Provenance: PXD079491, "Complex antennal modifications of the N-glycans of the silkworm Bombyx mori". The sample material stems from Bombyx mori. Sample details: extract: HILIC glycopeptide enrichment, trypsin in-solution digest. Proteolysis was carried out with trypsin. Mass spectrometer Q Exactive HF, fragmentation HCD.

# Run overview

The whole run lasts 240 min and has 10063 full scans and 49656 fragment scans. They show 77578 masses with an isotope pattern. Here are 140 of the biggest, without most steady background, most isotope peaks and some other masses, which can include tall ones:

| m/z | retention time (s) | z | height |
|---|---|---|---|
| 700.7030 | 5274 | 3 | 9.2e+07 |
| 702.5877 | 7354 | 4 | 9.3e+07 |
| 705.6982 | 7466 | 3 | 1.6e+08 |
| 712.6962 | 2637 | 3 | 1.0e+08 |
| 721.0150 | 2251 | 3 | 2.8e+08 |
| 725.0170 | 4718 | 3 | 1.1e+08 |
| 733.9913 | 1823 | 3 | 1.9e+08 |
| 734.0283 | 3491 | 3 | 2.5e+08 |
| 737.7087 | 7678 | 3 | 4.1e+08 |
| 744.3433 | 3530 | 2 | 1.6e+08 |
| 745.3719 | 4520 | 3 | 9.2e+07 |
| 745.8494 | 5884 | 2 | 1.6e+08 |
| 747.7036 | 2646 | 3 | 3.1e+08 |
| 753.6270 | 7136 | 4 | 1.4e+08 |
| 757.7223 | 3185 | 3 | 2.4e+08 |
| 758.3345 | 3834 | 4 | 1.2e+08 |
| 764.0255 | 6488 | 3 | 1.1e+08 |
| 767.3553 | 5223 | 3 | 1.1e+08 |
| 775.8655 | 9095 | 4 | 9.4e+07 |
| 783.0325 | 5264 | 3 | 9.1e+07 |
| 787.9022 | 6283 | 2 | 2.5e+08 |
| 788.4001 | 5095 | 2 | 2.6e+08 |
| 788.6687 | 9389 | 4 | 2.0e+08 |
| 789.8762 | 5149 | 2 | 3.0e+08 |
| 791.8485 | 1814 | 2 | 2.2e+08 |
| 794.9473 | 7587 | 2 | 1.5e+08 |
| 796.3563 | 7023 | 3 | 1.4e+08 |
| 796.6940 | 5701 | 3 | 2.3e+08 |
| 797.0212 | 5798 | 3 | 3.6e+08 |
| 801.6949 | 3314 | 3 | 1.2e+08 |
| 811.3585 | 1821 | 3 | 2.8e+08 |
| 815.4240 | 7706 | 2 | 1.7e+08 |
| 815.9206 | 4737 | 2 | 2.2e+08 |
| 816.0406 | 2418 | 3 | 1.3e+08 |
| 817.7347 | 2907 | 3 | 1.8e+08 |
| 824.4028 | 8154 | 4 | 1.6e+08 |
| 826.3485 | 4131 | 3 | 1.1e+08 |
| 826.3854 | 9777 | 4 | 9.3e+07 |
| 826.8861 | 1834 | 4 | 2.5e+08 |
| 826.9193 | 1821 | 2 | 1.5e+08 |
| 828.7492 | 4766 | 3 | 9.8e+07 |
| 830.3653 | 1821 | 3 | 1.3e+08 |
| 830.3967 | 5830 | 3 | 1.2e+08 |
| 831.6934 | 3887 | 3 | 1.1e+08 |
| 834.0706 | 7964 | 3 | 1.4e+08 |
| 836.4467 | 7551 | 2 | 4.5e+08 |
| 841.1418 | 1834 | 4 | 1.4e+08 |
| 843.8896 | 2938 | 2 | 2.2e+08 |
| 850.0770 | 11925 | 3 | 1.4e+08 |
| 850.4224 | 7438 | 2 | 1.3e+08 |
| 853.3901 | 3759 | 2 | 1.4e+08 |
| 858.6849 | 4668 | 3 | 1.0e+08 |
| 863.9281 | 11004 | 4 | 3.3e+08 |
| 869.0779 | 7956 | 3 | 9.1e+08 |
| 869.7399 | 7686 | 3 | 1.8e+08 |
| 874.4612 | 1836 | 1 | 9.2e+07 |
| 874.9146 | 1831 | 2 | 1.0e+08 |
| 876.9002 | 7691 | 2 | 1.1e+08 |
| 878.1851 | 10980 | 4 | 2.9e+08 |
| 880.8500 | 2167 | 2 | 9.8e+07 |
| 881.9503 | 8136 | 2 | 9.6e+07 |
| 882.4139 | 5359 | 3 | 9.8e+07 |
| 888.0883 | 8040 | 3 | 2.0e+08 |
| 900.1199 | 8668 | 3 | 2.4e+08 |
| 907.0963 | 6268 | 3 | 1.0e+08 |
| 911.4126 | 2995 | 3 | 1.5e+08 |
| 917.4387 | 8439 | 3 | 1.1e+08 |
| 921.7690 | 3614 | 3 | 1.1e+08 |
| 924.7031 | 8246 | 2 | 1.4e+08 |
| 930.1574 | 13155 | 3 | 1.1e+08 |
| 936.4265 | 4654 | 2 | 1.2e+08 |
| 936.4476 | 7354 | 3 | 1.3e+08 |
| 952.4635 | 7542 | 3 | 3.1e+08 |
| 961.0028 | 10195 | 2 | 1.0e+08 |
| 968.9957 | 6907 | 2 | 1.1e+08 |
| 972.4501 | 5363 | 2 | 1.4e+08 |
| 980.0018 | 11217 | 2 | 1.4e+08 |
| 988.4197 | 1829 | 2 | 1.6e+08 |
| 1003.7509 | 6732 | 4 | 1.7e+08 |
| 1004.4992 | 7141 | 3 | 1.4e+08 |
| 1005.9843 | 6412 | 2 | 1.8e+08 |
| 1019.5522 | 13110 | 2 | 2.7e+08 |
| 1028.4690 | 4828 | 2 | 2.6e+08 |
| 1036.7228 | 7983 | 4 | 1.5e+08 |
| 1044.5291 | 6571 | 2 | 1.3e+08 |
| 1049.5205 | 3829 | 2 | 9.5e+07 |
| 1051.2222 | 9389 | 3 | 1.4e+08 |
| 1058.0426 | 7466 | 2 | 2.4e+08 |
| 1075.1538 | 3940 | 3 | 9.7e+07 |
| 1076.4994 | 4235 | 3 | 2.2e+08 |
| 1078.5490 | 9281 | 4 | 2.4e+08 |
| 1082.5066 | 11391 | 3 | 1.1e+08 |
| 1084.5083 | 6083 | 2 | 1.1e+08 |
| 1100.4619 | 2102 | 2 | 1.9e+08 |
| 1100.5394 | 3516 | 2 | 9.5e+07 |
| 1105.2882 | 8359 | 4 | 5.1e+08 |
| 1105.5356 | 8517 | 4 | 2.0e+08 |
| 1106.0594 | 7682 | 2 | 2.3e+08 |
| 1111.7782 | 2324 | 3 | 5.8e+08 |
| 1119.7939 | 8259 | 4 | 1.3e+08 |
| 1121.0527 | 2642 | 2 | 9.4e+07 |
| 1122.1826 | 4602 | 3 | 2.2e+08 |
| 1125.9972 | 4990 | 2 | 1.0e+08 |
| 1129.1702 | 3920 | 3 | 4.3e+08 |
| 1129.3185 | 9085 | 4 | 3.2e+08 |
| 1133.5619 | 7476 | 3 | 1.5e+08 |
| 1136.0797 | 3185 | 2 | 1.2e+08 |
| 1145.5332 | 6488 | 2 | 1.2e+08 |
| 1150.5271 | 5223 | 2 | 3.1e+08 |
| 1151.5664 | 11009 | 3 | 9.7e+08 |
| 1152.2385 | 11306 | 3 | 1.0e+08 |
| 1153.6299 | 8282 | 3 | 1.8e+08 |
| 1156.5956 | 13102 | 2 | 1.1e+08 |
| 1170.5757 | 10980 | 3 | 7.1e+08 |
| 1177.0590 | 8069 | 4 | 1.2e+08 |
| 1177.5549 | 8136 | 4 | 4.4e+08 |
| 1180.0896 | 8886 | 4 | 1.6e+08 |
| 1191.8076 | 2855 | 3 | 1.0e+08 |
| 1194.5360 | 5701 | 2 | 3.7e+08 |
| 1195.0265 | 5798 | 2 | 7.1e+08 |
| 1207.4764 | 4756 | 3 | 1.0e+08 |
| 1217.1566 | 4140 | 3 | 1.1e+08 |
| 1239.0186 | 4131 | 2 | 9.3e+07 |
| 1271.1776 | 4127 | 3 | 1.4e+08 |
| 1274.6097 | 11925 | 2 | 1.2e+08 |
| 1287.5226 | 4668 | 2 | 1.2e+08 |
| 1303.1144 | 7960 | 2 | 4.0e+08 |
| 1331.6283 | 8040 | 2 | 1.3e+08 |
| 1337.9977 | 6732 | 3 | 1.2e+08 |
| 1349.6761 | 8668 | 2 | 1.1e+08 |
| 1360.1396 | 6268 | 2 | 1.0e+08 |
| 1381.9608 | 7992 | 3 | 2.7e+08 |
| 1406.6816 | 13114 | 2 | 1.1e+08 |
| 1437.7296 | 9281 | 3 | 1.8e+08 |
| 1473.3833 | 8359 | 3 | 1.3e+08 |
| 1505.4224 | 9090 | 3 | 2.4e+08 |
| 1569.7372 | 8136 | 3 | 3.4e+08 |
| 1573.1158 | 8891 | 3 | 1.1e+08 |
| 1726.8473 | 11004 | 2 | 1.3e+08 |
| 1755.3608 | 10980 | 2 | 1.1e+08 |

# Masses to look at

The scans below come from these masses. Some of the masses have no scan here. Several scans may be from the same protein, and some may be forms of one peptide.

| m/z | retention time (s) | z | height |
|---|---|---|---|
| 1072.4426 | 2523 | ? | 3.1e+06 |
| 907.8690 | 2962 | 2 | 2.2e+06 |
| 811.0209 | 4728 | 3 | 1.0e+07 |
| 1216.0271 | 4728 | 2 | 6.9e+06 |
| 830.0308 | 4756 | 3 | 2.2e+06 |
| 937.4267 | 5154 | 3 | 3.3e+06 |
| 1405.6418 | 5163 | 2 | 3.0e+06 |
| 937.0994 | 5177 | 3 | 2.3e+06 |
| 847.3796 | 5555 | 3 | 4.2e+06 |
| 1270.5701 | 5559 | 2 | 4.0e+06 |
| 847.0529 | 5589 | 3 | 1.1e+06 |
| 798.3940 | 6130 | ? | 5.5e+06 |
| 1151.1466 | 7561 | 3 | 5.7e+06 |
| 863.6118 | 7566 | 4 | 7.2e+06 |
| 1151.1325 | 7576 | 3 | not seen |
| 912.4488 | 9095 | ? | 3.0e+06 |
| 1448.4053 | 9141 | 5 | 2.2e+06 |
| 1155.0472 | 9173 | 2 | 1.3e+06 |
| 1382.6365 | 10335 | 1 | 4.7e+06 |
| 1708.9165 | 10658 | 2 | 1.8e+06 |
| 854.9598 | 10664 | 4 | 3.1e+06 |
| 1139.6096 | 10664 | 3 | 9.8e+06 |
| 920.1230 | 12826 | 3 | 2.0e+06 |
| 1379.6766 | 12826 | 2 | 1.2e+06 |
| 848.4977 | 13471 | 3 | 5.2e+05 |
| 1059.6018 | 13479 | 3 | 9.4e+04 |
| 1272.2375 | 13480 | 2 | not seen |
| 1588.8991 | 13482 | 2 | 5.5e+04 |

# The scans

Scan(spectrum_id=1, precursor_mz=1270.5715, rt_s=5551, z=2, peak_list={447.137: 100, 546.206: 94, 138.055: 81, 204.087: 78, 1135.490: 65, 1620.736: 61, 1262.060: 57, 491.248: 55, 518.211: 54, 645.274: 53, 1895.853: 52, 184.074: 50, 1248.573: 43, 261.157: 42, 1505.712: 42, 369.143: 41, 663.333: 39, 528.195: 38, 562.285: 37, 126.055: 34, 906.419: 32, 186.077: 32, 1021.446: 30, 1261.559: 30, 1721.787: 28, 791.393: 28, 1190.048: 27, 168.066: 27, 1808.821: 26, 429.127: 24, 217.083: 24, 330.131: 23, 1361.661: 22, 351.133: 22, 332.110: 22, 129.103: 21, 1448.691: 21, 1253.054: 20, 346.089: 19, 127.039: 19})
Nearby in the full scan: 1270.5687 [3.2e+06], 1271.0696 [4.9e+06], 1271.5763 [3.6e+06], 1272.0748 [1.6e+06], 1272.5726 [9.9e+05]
Identified fragments:
- y1-H2O, 129.103
- b2, 217.083
- y2, 261.157
- internal DDV, 330.131
- b3, 332.110
- internal DDD, 346.089
- b4-H2O, 429.127
- b4, 447.137
- y4, 491.248
- a5, 518.211
- b5-H2O, 528.195
- b5, 546.206
- y5, 562.285
- b6, 645.274
- y6, 663.333
- y7, 791.393
- y8, 906.419
- y9, 1021.446
- y10, 1135.490
- y11, 1248.573
- prec-H2O++, 1261.559
- prec-NH3++, 1262.060
- y12, 1361.661
- y13, 1448.691
- y14, 1505.712
- y15, 1620.736
- y16, 1721.787
- y17, 1808.821
- y18, 1895.853
Match: TDDDVVSSTN[Deamidated]GSLLNDDQTATENK - 99%

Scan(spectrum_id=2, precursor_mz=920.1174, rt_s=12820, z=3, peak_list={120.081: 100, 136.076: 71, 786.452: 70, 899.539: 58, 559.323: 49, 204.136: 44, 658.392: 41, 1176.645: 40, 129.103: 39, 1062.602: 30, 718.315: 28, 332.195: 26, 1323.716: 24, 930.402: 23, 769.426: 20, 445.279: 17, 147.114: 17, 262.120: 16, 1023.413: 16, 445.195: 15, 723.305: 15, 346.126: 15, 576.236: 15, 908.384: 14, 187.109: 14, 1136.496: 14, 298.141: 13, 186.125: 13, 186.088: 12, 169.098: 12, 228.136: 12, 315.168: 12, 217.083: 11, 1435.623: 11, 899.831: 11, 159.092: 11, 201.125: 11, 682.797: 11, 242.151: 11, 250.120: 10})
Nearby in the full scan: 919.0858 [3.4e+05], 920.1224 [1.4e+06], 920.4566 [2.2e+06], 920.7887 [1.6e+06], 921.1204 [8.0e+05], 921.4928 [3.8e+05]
Identified fragments:
- F immonium, 120.081
- y1-H2O, 129.103
- Y immonium, 136.076
- y1, 147.114
- b2-H2O, 169.098
- internal NA, 186.088
- y2-H2O, 186.125
- b2, 187.109
- y2, 204.136
- internal SE, 217.083
- internal IN, 228.136
- internal IQ, 242.151
- internal FN, 262.120
- b3-H2O, 298.141
- y3-NH3, 315.168
- y3, 332.195
- internal SEE, 346.126
- b4, 445.195
- y4, 445.279
- y5, 559.323
- b5, 576.236
- y6, 658.392
- b6, 723.305
- y7-NH3, 769.426
- y7, 786.452
- y8, 899.539
- b8, 908.384
- b9, 1023.413
- y9, 1062.602
- b10, 1136.496
- y10, 1176.645
- y11, 1323.716
- b13, 1435.623
Match: VSEEMFNADINNAFNYIQVNLQGK - 99%

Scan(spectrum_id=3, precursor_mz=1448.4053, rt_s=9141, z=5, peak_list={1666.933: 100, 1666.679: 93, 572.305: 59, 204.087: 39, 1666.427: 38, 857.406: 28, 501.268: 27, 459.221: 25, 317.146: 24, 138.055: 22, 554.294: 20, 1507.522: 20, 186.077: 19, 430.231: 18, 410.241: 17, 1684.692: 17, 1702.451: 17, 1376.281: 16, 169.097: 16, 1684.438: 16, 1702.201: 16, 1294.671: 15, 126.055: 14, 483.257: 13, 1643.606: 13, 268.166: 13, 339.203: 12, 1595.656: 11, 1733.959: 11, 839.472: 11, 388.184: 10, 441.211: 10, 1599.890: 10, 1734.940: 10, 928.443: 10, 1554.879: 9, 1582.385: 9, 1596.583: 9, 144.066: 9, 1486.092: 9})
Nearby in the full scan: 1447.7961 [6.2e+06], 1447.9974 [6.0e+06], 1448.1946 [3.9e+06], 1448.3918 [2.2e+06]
Identified fragments: none made
Match: unidentified

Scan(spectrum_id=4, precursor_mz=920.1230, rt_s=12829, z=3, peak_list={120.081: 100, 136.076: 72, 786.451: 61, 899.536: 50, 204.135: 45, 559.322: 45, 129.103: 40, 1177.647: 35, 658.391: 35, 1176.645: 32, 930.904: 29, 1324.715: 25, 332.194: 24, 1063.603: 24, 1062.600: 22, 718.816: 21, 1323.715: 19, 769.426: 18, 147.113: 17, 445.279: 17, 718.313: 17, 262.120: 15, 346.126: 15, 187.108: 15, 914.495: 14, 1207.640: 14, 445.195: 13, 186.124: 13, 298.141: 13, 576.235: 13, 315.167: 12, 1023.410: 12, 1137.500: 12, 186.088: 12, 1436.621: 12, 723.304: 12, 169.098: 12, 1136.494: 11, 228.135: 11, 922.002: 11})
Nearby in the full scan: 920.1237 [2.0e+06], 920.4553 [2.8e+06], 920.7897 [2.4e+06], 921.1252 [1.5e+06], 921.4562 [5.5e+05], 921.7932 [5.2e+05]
The same precursor as scan 2 and at about the same time. Recurring here: scan 2's y4, y5, y6, y7, y8, y9, y10 and y11.
Identified fragments:
- F immonium, 120.081
- y1-H2O, 129.103
- Y immonium, 136.076
- y1, 147.113
- b2-H2O, 169.098
- internal NA, 186.088
- y2-H2O, 186.124
- b2, 187.108
- y2, 204.135
- internal IN, 228.135
- internal FN, 262.120
- b3-H2O, 298.141
- y3-NH3, 315.167
- y3, 332.194
- internal SEE, 346.126
- b4, 445.195
- y4, 445.279
- y5, 559.322
- b5, 576.235
- y6, 658.391
- b6, 723.304
- y7-NH3, 769.426
- y7, 786.451
- y8, 899.536
- b9, 1023.410
- y9, 1062.600
- y9 M+1, 1063.603
- b10, 1136.494
- b10 M+1, 1137.500
- y10, 1176.645
- y10 M+1, 1177.647
- y11, 1323.715
- y11 M+1, 1324.715
Match: VSEEMFNADINNAFNYIQVNLQGK - 99%

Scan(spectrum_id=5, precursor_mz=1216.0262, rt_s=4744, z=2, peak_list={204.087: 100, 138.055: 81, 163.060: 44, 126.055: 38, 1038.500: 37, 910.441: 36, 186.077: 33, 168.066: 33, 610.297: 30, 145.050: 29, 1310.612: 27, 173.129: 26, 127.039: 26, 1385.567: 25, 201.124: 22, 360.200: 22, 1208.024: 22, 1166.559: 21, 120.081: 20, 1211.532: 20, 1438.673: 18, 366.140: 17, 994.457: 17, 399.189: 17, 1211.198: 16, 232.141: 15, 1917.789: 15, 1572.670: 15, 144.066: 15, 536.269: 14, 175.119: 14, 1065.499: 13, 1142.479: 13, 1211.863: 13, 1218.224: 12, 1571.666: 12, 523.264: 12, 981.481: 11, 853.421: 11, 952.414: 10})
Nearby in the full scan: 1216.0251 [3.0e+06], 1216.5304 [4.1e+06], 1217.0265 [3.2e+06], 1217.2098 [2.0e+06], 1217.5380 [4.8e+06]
Identified fragments:
- F immonium, 120.081
- a2, 173.129
- b2, 201.124
- b4-H2O, 399.189
- y5, 536.269
Match: TVESVTDESVDQNNDDFSNTSK - 60%

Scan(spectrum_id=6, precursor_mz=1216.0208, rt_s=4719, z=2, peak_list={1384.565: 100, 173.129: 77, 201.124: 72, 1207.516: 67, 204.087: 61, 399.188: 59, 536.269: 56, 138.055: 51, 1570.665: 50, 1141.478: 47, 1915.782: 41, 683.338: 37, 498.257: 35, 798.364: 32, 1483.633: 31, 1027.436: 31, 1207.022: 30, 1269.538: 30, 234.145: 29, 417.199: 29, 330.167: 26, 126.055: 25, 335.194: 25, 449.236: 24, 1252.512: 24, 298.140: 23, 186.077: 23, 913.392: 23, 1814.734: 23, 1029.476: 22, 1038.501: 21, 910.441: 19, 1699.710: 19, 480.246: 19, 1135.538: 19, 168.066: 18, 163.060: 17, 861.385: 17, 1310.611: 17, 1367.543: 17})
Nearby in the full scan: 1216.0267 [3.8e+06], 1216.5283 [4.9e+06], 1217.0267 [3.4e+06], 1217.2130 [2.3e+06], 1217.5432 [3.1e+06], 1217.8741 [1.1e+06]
Identified fragments:
- a2, 173.129
- b2, 201.124
- y2, 234.145
- b3, 330.167
- y3, 335.194
- b4-H2O, 399.188
- b4, 417.199
- y4, 449.236
- b5-H2O, 498.257
- y5, 536.269
- y6, 683.338
- y7, 798.364
- b8, 861.385
- y8, 913.392
- y9, 1027.436
- b10-H2O, 1029.476
- y10, 1141.478
- prec-H2O++, 1207.022
- prec-NH3++, 1207.516
- y11-NH3, 1252.512
- y11, 1269.538
- y12-NH3, 1367.543
- y12, 1384.565
- y13, 1483.633
- y14, 1570.665
- y15, 1699.710
- y16, 1814.734
- y17, 1915.782
Match: TVESVTDESVDQNNDDFSNTSK - 99%

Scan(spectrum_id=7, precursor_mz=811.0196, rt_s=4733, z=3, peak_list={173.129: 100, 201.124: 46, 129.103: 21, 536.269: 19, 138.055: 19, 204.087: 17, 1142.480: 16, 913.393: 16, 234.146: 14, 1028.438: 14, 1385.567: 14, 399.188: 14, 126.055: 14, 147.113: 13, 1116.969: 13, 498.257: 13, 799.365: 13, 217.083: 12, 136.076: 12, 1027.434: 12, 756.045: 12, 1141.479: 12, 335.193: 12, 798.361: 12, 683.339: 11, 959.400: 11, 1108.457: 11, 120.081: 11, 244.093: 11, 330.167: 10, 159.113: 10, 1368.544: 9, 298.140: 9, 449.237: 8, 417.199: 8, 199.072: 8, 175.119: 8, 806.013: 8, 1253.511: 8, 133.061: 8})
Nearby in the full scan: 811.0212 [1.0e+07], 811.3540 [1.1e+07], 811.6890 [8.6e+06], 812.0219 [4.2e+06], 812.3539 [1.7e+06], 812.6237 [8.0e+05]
The same neutral mass as scan 6, in a different charge state and at about the same time. The peaks in common include scan 6's y3, y4, y5, y6, y7, y8, y9 and y10.
Identified fragments:
- F immonium, 120.081
- y1-H2O, 129.103
- y1, 147.113
- a2, 173.129
- internal ES-H2O, 199.072
- b2, 201.124
- internal ES, 217.083
- y2, 234.146
- internal DQ, 244.093
- b3, 330.167
- y3, 335.193
- b4-H2O, 399.188
- b4, 417.199
- y4, 449.237
- b5-H2O, 498.257
- y5, 536.269
- y6, 683.339
- y7, 798.361
- y8, 913.393
- y9, 1027.434
- y9 M+1, 1028.438
- y10, 1141.479
- y10 M+1, 1142.480
Match: TVESVTDESVDQNNDDFSNTSK - 99%

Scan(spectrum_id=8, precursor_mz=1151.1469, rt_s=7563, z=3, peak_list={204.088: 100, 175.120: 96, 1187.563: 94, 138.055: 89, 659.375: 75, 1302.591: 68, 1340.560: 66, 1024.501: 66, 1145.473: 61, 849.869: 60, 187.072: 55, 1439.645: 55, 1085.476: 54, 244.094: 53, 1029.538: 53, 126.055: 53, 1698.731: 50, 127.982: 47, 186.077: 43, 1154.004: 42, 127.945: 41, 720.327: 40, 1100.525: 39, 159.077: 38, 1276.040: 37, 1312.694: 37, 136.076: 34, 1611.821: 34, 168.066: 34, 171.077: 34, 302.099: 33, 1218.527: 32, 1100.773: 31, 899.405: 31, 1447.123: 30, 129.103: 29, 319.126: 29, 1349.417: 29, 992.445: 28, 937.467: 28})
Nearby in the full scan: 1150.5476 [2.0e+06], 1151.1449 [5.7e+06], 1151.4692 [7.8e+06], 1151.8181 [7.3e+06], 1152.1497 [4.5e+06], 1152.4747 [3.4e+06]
Identified fragments:
- Y immonium, 136.076
- a2, 159.077
- y1, 175.120
- b2, 187.072
- internal DQ, 244.094
- b3, 302.099
- y5, 659.375
- y11++, 720.327
- y14++, 849.869
- y15++, 899.405
- y7, 937.467
- y16++, 992.445
- y8, 1024.501
- y18++, 1085.476
- prec-NH3+++, 1145.473
- y19++, 1154.004
- y9, 1187.563
- y20++, 1218.527
- y21++, 1276.040
- y10, 1302.591
- y22++, 1340.560
- y11, 1439.645
- y24++, 1447.123
- y14, 1698.731
Match: GEDQENVEDEHGEWVGSDHDYSYDELLER - 99%

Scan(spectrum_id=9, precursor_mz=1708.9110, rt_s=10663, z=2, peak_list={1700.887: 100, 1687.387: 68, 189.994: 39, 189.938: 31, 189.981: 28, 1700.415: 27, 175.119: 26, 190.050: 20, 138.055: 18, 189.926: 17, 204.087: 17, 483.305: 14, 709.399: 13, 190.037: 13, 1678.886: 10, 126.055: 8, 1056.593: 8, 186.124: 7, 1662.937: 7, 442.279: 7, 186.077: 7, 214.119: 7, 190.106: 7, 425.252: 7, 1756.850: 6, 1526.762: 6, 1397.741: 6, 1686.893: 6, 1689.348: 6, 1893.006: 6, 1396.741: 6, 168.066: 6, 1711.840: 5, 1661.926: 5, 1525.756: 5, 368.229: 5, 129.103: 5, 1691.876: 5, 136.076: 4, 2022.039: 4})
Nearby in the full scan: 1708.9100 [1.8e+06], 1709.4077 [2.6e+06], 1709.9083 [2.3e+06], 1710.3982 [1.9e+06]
Identified fragments:
- Y immonium, 136.076
- y1, 175.119
- a2, 186.124
- b2, 214.119
- y3-NH3, 368.229
- y4-NH3, 425.252
- y4, 442.279
- b4, 483.305
- b6, 709.399
- b9, 1056.593
- b12, 1396.741
- b12 M+1, 1397.741
- b13, 1525.756
- b13 M+1, 1526.762
- y15, 1661.926
- y15 M+1, 1662.937
Match: NVIRPEFVTPNEETEQTTYINTILATGPIR - 90%

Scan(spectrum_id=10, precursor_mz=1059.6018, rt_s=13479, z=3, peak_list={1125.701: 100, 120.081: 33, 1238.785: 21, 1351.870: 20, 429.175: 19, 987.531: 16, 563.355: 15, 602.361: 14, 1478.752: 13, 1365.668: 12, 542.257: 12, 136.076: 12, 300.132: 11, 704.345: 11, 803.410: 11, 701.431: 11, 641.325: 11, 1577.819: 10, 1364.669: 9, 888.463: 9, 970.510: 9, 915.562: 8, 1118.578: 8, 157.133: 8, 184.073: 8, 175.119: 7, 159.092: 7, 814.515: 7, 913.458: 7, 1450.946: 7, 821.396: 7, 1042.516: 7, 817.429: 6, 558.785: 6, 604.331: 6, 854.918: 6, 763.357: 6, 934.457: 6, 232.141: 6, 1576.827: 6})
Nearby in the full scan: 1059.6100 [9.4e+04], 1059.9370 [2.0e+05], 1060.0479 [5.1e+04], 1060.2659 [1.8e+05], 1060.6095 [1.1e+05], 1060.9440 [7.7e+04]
Identified fragments:
- F immonium, 120.081
- a2, 157.133
- y1, 175.119
- y2, 232.141
- y11++, 563.355
- y6, 602.361
- y7, 701.431
- b7, 704.345
- y8, 814.515
- b8, 817.429
- b9, 888.463
- y9, 915.562
- b10, 987.531
- b11, 1118.578
- y11, 1125.701
- y12, 1238.785
- y13, 1351.870
- y14, 1450.946
Match: AIPFGSMIAVMSIC[Carbamidomethyl]TFVILPLTLVGTVLGR - 99%

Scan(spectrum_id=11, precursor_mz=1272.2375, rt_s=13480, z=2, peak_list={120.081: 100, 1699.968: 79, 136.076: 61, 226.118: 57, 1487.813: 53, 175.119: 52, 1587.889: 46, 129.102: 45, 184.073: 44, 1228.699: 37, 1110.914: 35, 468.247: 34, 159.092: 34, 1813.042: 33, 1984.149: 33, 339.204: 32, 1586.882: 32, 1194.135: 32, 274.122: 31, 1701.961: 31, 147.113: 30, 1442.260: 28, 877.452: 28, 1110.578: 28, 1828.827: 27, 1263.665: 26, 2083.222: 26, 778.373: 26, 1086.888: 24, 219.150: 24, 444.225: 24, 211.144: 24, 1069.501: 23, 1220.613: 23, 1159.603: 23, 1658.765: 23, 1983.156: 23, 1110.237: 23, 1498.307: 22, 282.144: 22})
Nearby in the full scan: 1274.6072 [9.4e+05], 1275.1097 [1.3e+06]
Identified fragments:
- F immonium, 120.081
- y1, 175.119
- b4-H2O, 444.225
- y12, 1487.813
- y13, 1586.882
- y13 M+1, 1587.889
- y14, 1699.968
- y15, 1813.042
- y17, 1983.156
- y17 M+1, 1984.149
Match: FQSVVGLILVC[Carbamidomethyl]VFFSLLLSVFR - 90%

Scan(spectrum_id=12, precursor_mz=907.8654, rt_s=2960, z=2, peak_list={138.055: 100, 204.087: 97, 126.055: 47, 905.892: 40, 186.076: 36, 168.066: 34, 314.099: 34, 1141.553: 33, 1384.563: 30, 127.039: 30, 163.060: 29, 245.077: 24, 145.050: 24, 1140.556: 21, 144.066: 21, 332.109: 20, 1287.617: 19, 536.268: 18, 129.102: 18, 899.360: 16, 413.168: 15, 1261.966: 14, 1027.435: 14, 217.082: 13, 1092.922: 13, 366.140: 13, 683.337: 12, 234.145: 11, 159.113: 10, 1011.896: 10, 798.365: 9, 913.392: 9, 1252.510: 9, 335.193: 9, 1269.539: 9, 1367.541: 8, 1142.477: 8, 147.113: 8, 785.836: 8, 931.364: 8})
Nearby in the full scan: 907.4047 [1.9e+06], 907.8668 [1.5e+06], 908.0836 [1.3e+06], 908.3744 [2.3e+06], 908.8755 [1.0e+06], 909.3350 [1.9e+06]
Against scan 6, this peptide measures about 616.31 Da lighter. The peaks in common include scan 6's y3, y5, y6, y7, y8, y9, y11 and y12. Moved by the same mass: scan 6's b8 to 245.077 (b2 here).
Identified fragments:
- y1-H2O, 129.102
- y1, 147.113
- a2, 217.082
- y2, 234.145
- b2, 245.077
- b3-H2O, 314.099
- b3, 332.109
- y3, 335.193
- b4-H2O, 413.168
- y5, 536.268
- y6, 683.337
- y14++, 785.836
- y7, 798.365
- prec-NH3++, 899.360
- y8, 913.392
- y9, 1027.435
- y11-NH3, 1252.510
- y11, 1269.539
- y12-NH3, 1367.541
- y12, 1384.563
Match: DESVDQNNDDFSNTSK - 99%

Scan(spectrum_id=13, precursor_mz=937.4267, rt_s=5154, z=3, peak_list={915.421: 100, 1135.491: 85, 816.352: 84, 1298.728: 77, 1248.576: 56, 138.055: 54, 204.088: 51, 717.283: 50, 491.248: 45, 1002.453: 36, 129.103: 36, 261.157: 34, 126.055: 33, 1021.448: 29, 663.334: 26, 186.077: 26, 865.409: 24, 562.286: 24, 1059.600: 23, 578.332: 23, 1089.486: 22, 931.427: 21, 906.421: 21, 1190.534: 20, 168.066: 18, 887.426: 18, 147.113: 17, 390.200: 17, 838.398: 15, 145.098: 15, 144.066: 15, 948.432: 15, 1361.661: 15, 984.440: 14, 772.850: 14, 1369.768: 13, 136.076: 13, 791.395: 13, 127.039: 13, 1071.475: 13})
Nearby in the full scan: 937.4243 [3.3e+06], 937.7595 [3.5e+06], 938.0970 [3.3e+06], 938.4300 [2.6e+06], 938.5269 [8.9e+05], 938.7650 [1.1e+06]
Against scan 1, this peptide measures about 270.13 Da heavier. Recurring here: that scan's y5, y6, y7, y8, y9, y10, y11 and y12. Shifted by that mass: scan 1's b4 to 717.283 (b6 here), b5 to 816.352 (b7 here), b6 to 915.421 (b8 here).
Identified fragments:
- y1-H2O, 129.103
- y1, 147.113
- y2, 261.157
- y3, 390.200
- y4, 491.248
- y5, 562.286
- y6, 663.334
- b6, 717.283
- b15-H2O++, 772.850
- y7, 791.395
- b7, 816.352
- b16++, 838.398
- a8, 887.426
- y8, 906.421
- b8, 915.421
- prec-H2O+++, 931.427
- y18++, 948.432
- b9-H2O, 984.440
- b9, 1002.453
- y9, 1021.448
- b10-H2O, 1071.475
- b10, 1089.486
- y10, 1135.491
- b11, 1190.534
- y11, 1248.576
- y12, 1361.661
Match: NRTDDDVVSSTN[Deamidated]GSLLNDDQTATENK - 90%

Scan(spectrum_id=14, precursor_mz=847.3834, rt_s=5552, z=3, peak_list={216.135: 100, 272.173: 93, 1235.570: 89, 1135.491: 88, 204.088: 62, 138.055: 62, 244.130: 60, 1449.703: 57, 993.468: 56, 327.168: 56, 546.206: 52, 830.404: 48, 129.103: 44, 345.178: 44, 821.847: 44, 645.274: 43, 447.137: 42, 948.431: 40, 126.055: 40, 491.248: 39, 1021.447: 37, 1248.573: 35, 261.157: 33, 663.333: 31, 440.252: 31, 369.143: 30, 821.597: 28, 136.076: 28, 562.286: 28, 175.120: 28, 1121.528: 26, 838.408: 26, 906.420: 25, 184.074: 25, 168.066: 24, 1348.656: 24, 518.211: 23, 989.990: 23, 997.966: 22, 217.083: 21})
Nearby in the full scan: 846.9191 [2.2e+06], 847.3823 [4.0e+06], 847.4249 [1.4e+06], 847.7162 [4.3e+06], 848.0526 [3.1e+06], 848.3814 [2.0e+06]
Same neutral mass as scan 1, in a different charge state and at about the same time. Recurring here: scan 1's y2, y4, y5, y6, y8, y9, y10 and y11.
Identified fragments:
- y1-H2O, 129.103
- b2, 217.083
- y2-NH3, 244.130
- y2, 261.157
- b4, 447.137
- y4, 491.248
- a5, 518.211
- b5, 546.206
- y5, 562.286
- b6, 645.274
- y6, 663.333
- y8, 906.420
- y18++, 948.431
- y19++, 997.966
- y9, 1021.447
- y10, 1135.491
- y11, 1248.573
Match: TDDDVVSSTN[Deamidated]GSLLNDDQTATENK - 90%

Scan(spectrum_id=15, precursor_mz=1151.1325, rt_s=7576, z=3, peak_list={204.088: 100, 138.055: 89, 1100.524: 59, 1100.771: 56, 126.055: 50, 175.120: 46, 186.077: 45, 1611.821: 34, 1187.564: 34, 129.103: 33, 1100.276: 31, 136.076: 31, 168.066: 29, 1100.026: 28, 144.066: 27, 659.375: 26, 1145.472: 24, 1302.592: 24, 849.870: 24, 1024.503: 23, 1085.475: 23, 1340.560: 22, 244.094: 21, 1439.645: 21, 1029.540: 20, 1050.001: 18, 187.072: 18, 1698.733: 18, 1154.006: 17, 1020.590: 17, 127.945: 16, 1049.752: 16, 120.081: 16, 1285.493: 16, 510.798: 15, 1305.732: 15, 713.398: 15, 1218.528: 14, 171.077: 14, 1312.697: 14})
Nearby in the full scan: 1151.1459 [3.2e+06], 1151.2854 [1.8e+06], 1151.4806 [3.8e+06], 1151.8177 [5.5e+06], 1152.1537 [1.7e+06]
Same precursor as scan 8 and at about the same time. Recurring here: scan 8's y10, y11, y14, y14++, y18++, y19++, y20++ and y22++.
Identified fragments:
- Y immonium, 136.076
- y1, 175.120
- b2, 187.072
- y5, 659.375
- y14++, 849.870
- y8, 1024.503
- y18++, 1085.475
- prec-NH3+++, 1145.472
- y19++, 1154.006
- y9, 1187.564
- y20++, 1218.528
- y10, 1302.592
- y22++, 1340.560
- y11, 1439.645
- y14, 1698.733
Match: GEDQENVEDEHGEWVGSDHDYSYDELLER - 90%

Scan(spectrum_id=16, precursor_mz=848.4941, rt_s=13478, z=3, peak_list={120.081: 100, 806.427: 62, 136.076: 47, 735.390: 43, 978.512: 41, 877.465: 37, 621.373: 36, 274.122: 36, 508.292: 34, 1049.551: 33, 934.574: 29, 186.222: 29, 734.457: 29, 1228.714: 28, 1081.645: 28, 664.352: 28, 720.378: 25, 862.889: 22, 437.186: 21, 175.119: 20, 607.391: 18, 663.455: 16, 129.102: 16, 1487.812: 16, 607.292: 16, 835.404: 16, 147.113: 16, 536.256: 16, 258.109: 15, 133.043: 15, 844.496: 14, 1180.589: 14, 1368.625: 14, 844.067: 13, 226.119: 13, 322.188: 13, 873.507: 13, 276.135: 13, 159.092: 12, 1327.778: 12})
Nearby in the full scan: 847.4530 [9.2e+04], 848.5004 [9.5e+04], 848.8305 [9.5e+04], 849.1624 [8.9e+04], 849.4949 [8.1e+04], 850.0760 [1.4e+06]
Identified fragments:
- F immonium, 120.081
- C(cam) immonium, 133.043
- y1, 175.119
- b2, 276.135
- y2, 322.188
- y4, 508.292
- y5, 621.373
- y6, 734.457
- b8, 844.496
- y8, 934.574
- y9, 1081.645
- y10, 1228.714
- y11, 1327.778
- y12, 1487.812
Match: FQSVVGLILVC[Carbamidomethyl]VFFSLLLSVFR - 99%

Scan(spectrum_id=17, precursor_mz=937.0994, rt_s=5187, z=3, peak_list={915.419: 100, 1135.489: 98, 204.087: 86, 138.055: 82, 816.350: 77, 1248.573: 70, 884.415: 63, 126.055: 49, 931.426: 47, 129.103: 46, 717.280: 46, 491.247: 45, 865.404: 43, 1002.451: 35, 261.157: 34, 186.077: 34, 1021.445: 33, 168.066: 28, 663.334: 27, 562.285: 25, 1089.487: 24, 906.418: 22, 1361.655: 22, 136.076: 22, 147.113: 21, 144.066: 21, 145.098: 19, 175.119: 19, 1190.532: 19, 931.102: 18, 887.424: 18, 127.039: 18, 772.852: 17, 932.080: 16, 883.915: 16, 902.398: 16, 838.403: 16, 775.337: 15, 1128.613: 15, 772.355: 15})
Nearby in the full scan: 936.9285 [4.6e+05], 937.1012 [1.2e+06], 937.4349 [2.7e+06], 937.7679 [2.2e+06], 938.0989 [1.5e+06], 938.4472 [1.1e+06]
Relative to scan 13, the neutral mass is about 0.98 Da lighter. Shared peaks include scan 13's y4, y5, y6, y8, y9, y10, y11 and y12.
Identified fragments:
- y1-H2O, 129.103
- y1, 147.113
- y2, 261.157
- y4, 491.247
- y5, 562.285
- y6, 663.334
- b6, 717.280
- b15-H2O++, 772.355
- b15-NH3++, 772.852
- b7, 816.350
- a8, 887.424
- y8, 906.418
- b8, 915.419
- prec-H2O+++, 931.102
- prec-NH3+++, 931.426
- b9, 1002.451
- y9, 1021.445
- b10, 1089.487
- y10, 1135.489
- b11, 1190.532
- y11, 1248.573
- y12, 1361.655
Match: NRTDDDVVSSTNGSLLNDDQTATENK - 99%

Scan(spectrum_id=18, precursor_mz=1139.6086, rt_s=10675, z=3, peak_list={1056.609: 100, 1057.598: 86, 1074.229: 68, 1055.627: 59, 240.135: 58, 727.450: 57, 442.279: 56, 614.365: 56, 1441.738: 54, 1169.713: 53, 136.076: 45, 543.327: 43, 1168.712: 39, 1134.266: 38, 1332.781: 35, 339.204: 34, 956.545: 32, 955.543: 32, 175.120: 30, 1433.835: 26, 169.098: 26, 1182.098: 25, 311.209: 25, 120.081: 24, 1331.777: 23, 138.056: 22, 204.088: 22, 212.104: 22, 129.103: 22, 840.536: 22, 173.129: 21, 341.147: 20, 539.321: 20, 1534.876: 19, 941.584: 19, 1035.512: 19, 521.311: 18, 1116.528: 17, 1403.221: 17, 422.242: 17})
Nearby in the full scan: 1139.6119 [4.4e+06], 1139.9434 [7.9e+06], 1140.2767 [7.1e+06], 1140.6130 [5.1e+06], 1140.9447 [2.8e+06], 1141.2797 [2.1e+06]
Identified fragments:
- F immonium, 120.081
- Y immonium, 136.076
- y1, 175.120
- internal PNE, 341.147
- y4, 442.279
- y5, 543.327
- y6, 614.365
- y7, 727.450
- y8, 840.536
- y9, 941.584
- b8, 955.543
- b8 M+1, 956.545
- y10, 1055.627
- b19-NH3++, 1116.528
- y11, 1168.712
- y11 M+1, 1169.713
- y12, 1331.777
- y12 M+1, 1332.781
Match: NVIRPEFVTPNEETEQTTYINTILATGPIR - 90%

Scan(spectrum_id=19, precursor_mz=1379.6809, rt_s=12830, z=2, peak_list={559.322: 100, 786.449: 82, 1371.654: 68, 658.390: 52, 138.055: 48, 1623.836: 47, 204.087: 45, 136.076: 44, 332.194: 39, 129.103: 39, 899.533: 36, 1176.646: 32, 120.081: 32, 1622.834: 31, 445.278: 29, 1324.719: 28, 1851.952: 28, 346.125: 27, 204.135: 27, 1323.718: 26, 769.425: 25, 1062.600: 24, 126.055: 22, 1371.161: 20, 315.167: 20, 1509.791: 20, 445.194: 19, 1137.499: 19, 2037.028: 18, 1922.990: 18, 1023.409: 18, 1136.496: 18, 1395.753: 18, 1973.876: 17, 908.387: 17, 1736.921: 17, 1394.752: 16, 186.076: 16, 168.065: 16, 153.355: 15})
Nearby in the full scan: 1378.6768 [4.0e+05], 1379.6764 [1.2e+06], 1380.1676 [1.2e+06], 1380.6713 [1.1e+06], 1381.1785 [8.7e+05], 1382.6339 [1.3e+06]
Same neutral mass as scan 4, in a different charge state and at about the same time. The peaks in common include that scan's y4, y5, y6, y7, y8, y9, y10 and y11.
Identified fragments:
- F immonium, 120.081
- y1-H2O, 129.103
- Y immonium, 136.076
- y2, 204.135
- y3-NH3, 315.167
- y3, 332.194
- internal SEE, 346.125
- b4, 445.194
- y4, 445.278
- y5, 559.322
- y6, 658.390
- y7-NH3, 769.425
- y7, 786.449
- y8, 899.533
- b8, 908.387
- b9, 1023.409
- y9, 1062.600
- b10, 1136.496
- b10 M+1, 1137.499
- y10, 1176.646
- y11, 1323.718
- y11 M+1, 1324.719
- prec-NH3++, 1371.161
- y12, 1394.752
- y12 M+1, 1395.753
- y14, 1622.834
- y14 M+1, 1623.836
Match: VSEEMFNADINNAFNYIQVNLQGK - 99%

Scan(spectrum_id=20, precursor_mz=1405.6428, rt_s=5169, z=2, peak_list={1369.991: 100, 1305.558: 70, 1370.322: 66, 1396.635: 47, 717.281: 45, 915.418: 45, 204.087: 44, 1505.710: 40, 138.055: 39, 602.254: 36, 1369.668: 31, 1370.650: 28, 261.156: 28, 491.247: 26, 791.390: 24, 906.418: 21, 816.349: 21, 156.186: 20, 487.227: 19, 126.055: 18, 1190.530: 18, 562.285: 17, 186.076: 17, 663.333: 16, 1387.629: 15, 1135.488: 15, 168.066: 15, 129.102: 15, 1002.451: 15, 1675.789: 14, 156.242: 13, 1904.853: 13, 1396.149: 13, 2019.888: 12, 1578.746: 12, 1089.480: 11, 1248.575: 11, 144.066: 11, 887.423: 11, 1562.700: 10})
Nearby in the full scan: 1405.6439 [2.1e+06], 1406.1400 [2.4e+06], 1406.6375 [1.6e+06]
The same neutral mass as scan 13, at another charge and at about the same time. Recurring here: that scan's y2, y4, y5, y6, y7, y8, y10 and y11.
Identified fragments:
- y1-H2O, 129.102
- y2, 261.156
- b4, 487.227
- y4, 491.247
- y5, 562.285
- b5, 602.254
- y6, 663.333
- b6, 717.281
- y7, 791.390
- b7, 816.349
- a8, 887.423
- y8, 906.418
- b8, 915.418
- b9, 1002.451
- b10, 1089.480
- y10, 1135.488
- b11, 1190.530
- y11, 1248.575
- b12, 1305.558
- prec-H2O++, 1396.635
- y14, 1505.710
- b15, 1562.700
- b16, 1675.789
- b18, 1904.853
- b19, 2019.888
Match: NRTDDDVVSSTN[Deamidated]GSLLNDDQTATENK - 99%

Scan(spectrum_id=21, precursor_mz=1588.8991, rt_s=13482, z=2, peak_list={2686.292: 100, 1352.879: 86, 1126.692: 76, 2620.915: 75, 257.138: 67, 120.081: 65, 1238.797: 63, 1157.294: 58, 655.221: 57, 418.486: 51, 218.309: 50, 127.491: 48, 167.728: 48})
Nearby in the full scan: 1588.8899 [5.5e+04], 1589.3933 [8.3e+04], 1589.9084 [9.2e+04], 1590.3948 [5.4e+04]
Identified fragments:
- F immonium, 120.081
- y12, 1238.797
Match: AIPFGSMIAVMSIC[Carbamidomethyl]TFVILPLTLVGTVLGR - 60%

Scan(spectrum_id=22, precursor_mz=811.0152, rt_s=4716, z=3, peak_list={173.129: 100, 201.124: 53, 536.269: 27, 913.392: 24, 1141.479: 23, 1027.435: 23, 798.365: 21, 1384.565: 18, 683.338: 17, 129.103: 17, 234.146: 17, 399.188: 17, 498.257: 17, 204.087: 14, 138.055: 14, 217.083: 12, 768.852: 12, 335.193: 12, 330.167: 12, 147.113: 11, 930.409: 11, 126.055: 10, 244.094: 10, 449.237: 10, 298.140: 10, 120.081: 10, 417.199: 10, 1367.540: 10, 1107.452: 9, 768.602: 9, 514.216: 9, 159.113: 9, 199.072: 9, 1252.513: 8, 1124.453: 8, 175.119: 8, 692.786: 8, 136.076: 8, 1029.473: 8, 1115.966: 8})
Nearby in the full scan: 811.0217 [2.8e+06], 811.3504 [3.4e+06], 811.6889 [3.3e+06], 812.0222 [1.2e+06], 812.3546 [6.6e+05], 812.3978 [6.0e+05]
Same neutral mass as scan 6, in a different charge state and at about the same time. Shared peaks include scan 6's y4, y5, y6, y7, y8, y9, y10 and y12.
Identified fragments:
- F immonium, 120.081
- y1-H2O, 129.103
- y1, 147.113
- a2, 173.129
- internal ES-H2O, 199.072
- b2, 201.124
- internal ES, 217.083
- y2, 234.146
- internal DQ, 244.094
- b3, 330.167
- y3, 335.193
- b4-H2O, 399.188
- b4, 417.199
- y4, 449.237
- b5-H2O, 498.257
- y9++, 514.216
- y5, 536.269
- y6, 683.338
- y12++, 692.786
- y7, 798.365
- y8, 913.392
- b9-H2O, 930.409
- y9, 1027.435
- b10-H2O, 1029.473
- y20-NH3++, 1107.452
- y20++, 1115.966
- y10-NH3, 1124.453
- y10, 1141.479
- y11-NH3, 1252.513
- y12-NH3, 1367.540
- y12, 1384.565
Match: TVESVTDESVDQNNDDFSNTSK - 99%

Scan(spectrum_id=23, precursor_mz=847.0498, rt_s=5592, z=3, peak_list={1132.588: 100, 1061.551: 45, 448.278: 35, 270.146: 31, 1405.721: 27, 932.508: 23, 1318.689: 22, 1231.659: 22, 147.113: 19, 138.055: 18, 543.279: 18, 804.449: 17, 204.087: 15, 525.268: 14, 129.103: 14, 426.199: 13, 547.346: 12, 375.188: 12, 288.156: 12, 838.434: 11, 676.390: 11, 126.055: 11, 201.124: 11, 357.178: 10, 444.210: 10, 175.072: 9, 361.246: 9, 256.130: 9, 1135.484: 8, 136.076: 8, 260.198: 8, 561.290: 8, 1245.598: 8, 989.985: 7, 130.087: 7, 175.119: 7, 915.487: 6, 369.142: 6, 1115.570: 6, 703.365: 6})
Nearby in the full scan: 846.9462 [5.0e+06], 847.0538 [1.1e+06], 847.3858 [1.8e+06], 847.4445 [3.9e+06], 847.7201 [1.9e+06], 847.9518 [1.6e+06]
Identified fragments:
- y1-H2O, 129.103
- y1-NH3, 130.087
- y1, 147.113
- y10, 1135.484
Match: TDDDVVSSTNGSLLNDDQTATENK - 60%
Apparently also in the isolation window: SSISSVAEQQEVSTLK, 2+, precursor 846.95. Ions: b2 175.072, y2 260.198, b3 288.156, y3 361.246, b4 375.188, y4 448.278, y5 547.346, b6 561.290, y6 676.390, y7 804.449, y8 932.508, y9 1061.551, y10 1132.588, y11 1231.659, b12 1245.598, y12 1318.689, y13 1405.721

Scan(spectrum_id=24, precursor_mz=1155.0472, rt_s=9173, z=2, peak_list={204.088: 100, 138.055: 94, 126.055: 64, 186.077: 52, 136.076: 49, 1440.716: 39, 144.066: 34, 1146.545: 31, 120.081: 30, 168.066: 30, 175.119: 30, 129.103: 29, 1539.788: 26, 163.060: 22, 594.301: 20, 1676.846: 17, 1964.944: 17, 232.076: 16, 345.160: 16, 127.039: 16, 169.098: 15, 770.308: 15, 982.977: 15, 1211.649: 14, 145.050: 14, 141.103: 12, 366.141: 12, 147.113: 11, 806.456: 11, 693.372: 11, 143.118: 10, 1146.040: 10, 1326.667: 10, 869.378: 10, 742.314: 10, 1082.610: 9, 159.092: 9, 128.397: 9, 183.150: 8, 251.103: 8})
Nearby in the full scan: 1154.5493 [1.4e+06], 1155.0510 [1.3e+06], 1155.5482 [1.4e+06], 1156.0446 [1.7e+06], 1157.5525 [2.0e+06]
Identified fragments:
- F immonium, 120.081
- Y immonium, 136.076
- y1, 175.119
- b2, 232.076
- b3, 345.160
- y5, 594.301
- y6, 693.372
- a6, 742.314
- b6, 770.308
- y7, 806.456
- b7, 869.378
- y16++, 982.977
- y9, 1082.610
- prec-H2O++, 1146.040
- prec-NH3++, 1146.545
- y10, 1211.649
- y11, 1326.667
- y12, 1440.716
- y13, 1539.788
- y14, 1676.846
- y16, 1964.944
Match: C[Carbamidomethyl]AIC[Carbamidomethyl]QHVNDEYLLVANSFR - 99%

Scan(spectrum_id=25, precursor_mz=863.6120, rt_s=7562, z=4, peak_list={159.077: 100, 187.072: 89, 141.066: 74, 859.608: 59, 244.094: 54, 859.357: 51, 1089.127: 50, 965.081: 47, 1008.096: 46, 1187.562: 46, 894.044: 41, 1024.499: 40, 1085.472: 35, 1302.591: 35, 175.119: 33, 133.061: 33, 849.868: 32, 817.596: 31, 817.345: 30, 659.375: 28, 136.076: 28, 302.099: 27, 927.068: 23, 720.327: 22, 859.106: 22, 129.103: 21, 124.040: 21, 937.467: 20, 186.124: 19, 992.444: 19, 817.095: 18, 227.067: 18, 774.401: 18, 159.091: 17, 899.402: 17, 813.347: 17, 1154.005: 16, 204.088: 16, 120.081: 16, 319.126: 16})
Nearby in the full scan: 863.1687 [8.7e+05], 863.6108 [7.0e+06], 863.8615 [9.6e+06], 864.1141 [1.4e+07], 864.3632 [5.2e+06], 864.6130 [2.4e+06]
The same neutral mass as scan 8, at another charge and at about the same time. Recurring here: that scan's y9, y10, y11++, y14++, y15++, y16++, y18++ and y19++.
Identified fragments:
- Y immonium, 136.076
- a2, 159.077
- W immonium, 159.091
- y1, 175.119
- b2, 187.072
- internal DQ, 244.094
- b3, 302.099
- y5, 659.375
- y11++, 720.327
- y6, 774.401
- y27++++, 817.095
- y27++++ M+1, 817.345
- y27++++ M+2, 817.596
- y14++, 849.868
- prec-H2O++++, 859.106
- prec-NH3++++, 859.357
- prec-NH3++++ M+1, 859.608
- y22+++, 894.044
- y15++, 899.402
- y23+++, 927.068
- y7, 937.467
- y24+++, 965.081
- y16++, 992.444
- y25+++, 1008.096
- y8, 1024.499
- y18++, 1085.472
- y27+++, 1089.127
- y19++, 1154.005
- y9, 1187.562
- y10, 1302.591
Match: GEDQENVEDEHGEWVGSDHDYSYDELLER - 99%

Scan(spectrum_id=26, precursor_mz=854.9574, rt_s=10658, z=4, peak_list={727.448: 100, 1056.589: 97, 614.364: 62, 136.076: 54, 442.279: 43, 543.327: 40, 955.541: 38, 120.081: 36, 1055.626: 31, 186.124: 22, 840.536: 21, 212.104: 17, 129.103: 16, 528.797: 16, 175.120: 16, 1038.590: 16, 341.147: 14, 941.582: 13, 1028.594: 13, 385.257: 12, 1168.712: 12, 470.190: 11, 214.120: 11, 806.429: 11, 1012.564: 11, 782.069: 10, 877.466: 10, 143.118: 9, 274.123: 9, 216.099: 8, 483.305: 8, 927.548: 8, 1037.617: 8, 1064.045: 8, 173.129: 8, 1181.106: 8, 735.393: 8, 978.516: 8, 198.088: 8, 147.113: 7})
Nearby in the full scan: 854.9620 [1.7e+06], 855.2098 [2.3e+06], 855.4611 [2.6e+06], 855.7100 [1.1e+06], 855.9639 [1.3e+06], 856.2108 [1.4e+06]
The same neutral mass as scan 18, at another charge and at about the same time. The peaks in common include scan 18's y4, y5, y6, y7, y8, y9, y10 and y11.
Identified fragments:
- F immonium, 120.081
- Y immonium, 136.076
- y1, 175.120
- a2, 186.124
- internal NT-H2O, 198.088
- internal PN, 212.104
- b2, 214.120
- internal NT, 216.099
- internal PNE, 341.147
- y3, 385.257
- y4, 442.279
- internal PNEE, 470.190
- b4, 483.305
- b9++, 528.797
- y5, 543.327
- y6, 614.364
- y7, 727.448
- y8, 840.536
- a8, 927.548
- y9, 941.582
- b8, 955.541
- a9, 1028.594
- y10-H2O, 1037.617
- y10, 1055.626
- b9, 1056.589
- y11, 1168.712
- y21++, 1181.106
Match: NVIRPEFVTPNEETEQTTYINTILATGPIR - 90%
Apparently also in the isolation window: LC[Carbamidomethyl]YVALDFEQEM[Oxidation]ATAAASTSLEK, 3+, precursor 855.41. Ions: y1 147.113, b2 274.123, y7 735.393, y8 806.429, y9 877.466, y10 978.516

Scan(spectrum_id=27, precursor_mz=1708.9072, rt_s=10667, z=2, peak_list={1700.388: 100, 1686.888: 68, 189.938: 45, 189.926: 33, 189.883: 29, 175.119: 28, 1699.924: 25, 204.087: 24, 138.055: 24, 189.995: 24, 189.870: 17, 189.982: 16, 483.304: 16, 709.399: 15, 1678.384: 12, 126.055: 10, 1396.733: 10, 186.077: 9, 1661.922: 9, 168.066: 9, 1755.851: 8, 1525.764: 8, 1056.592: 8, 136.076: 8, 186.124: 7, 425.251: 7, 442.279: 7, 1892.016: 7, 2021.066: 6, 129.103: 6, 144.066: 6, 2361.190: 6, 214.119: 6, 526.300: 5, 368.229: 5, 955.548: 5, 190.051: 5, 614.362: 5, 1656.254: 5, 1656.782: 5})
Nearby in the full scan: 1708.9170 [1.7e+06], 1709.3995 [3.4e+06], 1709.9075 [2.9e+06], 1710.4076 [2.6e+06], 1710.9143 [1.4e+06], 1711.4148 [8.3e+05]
The same neutral mass as scan 26, at another charge and at about the same time. The peaks in common include that scan's b2, b4, b8, b9, y1, y4 and y6.
Identified fragments:
- Y immonium, 136.076
- y1, 175.119
- a2, 186.124
- b2, 214.119
- y3-NH3, 368.229
- y4-NH3, 425.251
- y4, 442.279
- b4, 483.304
- y5-NH3, 526.300
- y6, 614.362
- b6, 709.399
- b8, 955.548
- b9, 1056.592
- b12, 1396.733
- b13, 1525.764
- y15, 1661.922
- prec-NH3++, 1700.388
- b15, 1755.851
- y17, 1892.016
- y18, 2021.066
- y21, 2361.190
Match: NVIRPEFVTPNEETEQTTYINTILATGPIR - 90%

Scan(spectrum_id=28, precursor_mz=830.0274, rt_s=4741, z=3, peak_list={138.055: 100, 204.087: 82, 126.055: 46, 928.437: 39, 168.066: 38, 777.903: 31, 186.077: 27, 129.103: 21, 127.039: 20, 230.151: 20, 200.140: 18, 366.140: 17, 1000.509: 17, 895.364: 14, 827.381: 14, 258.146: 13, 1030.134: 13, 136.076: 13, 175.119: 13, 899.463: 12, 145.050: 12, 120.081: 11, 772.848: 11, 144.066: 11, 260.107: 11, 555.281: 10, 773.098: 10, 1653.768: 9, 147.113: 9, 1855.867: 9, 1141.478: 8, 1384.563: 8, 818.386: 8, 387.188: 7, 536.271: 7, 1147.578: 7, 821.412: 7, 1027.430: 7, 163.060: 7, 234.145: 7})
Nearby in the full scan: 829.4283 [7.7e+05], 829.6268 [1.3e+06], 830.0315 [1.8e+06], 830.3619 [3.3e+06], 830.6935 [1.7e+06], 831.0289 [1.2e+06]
Identified fragments:
- F immonium, 120.081
- y1-H2O, 129.103
- y1, 147.113
- a2, 230.151
- y2, 234.145
- b2, 258.146
- b3, 387.188
- y5, 536.271
- b5-H2O, 555.281
- y9, 1027.430
- y10, 1141.478
- y12, 1384.563
Match: [Carbamidomethyl]-TVESVTDESVDQNNDDFSNTSK - 30%

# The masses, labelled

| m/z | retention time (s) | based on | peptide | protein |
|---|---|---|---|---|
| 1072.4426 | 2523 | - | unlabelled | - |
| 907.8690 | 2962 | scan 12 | DESVDQNNDDFSNTSK | Chromo domain-containing protein (U3U9V0) |
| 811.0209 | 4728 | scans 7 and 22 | TVESVTDESVDQNNDDFSNTSK | Chromo domain-containing protein (U3U9V0) |
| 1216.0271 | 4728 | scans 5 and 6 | TVESVTDESVDQNNDDFSNTSK | Chromo domain-containing protein (U3U9V0) |
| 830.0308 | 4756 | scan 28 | [Carbamidomethyl]-TVESVTDESVDQNNDDFSNTSK (only a guess) | Chromo domain-containing protein (U3U9V0), if the peptide is right |
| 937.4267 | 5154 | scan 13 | NRTDDDVVSSTN[Deamidated]GSLLNDDQTATENK | Chromo domain-containing protein (U3U9V0) |
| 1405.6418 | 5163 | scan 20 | NRTDDDVVSSTN[Deamidated]GSLLNDDQTATENK | Chromo domain-containing protein (U3U9V0) |
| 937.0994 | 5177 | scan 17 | NRTDDDVVSSTNGSLLNDDQTATENK | Chromo domain-containing protein (U3U9V0) |
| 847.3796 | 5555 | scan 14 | TDDDVVSSTN[Deamidated]GSLLNDDQTATENK | Chromo domain-containing protein (U3U9V0) |
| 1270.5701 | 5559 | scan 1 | TDDDVVSSTN[Deamidated]GSLLNDDQTATENK | Chromo domain-containing protein (U3U9V0) |
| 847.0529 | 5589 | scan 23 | TDDDVVSSTNGSLLNDDQTATENK (uncertain) | Chromo domain-containing protein (U3U9V0), if the peptide is right |
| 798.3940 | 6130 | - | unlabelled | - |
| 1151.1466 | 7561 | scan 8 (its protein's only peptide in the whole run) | GEDQENVEDEHGEWVGSDHDYSYDELLER | Eukaryotic translation initiation factor 2 subunit 2 (Q0ZB78) (rests on one peptide) |
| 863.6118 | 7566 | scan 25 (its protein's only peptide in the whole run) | GEDQENVEDEHGEWVGSDHDYSYDELLER | Eukaryotic translation initiation factor 2 subunit 2 (Q0ZB78) (rests on one peptide) |
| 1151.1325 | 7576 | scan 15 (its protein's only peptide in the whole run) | GEDQENVEDEHGEWVGSDHDYSYDELLER | Eukaryotic translation initiation factor 2 subunit 2 (Q0ZB78) (rests on one peptide) |
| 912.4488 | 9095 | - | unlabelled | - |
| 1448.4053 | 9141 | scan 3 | unlabelled | - |
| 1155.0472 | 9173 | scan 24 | C[Carbamidomethyl]AIC[Carbamidomethyl]QHVNDEYLLVANSFR | Tumor suppressor candidate 3 (A0A8R2M0A9) |
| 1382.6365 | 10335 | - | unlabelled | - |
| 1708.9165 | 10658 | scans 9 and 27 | NVIRPEFVTPNEETEQTTYINTILATGPIR | EndoU domain-containing protein (A0A8R2APU2) |
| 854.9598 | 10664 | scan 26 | NVIRPEFVTPNEETEQTTYINTILATGPIR | EndoU domain-containing protein (A0A8R2APU2) |
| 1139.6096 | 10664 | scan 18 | NVIRPEFVTPNEETEQTTYINTILATGPIR | EndoU domain-containing protein (A0A8R2APU2) |
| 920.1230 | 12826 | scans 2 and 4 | VSEEMFNADINNAFNYIQVNLQGK | EndoU domain-containing protein (A0A8R2APU2) |
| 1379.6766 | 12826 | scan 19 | VSEEMFNADINNAFNYIQVNLQGK | EndoU domain-containing protein (A0A8R2APU2) |
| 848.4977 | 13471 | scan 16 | FQSVVGLILVC[Carbamidomethyl]VFFSLLLSVFR | Tumor suppressor candidate 3 (A0A8R2M0A9) |
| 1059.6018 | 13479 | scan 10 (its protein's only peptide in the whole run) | AIPFGSMIAVMSIC[Carbamidomethyl]TFVILPLTLVGTVLGR | Transmembrane 9 superfamily member (A0A8R2ARY1) (rests on one peptide) |
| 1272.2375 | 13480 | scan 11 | FQSVVGLILVC[Carbamidomethyl]VFFSLLLSVFR | Tumor suppressor candidate 3 (A0A8R2M0A9) |
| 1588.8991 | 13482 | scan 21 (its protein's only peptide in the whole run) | AIPFGSMIAVMSIC[Carbamidomethyl]TFVILPLTLVGTVLGR (uncertain) | Transmembrane 9 superfamily member (A0A8R2ARY1), if the peptide is right (rests on one peptide) |

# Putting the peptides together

- Scans 1, 6, 7, 12, 13, 14, 17, 20 and 22: 4 peptides of Chromo domain-containing protein (101740470, U3U9V0). These scans cover residues 7-54 of its 276 residues. Scans 5, 23 and 28 may belong here too.
- Scans 2, 4, 9, 18, 19, 26 and 27: 2 peptides of EndoU domain-containing protein (101740108, A0A8R2APU2). These scans cover residues 89-112 and 152-181 of its 349 residues.
- Scans 11, 16 and 24: 2 peptides of Tumor suppressor candidate 3 (A0A8R2M0A9). These scans cover residues 77-95 and 298-319 of its 332 residues.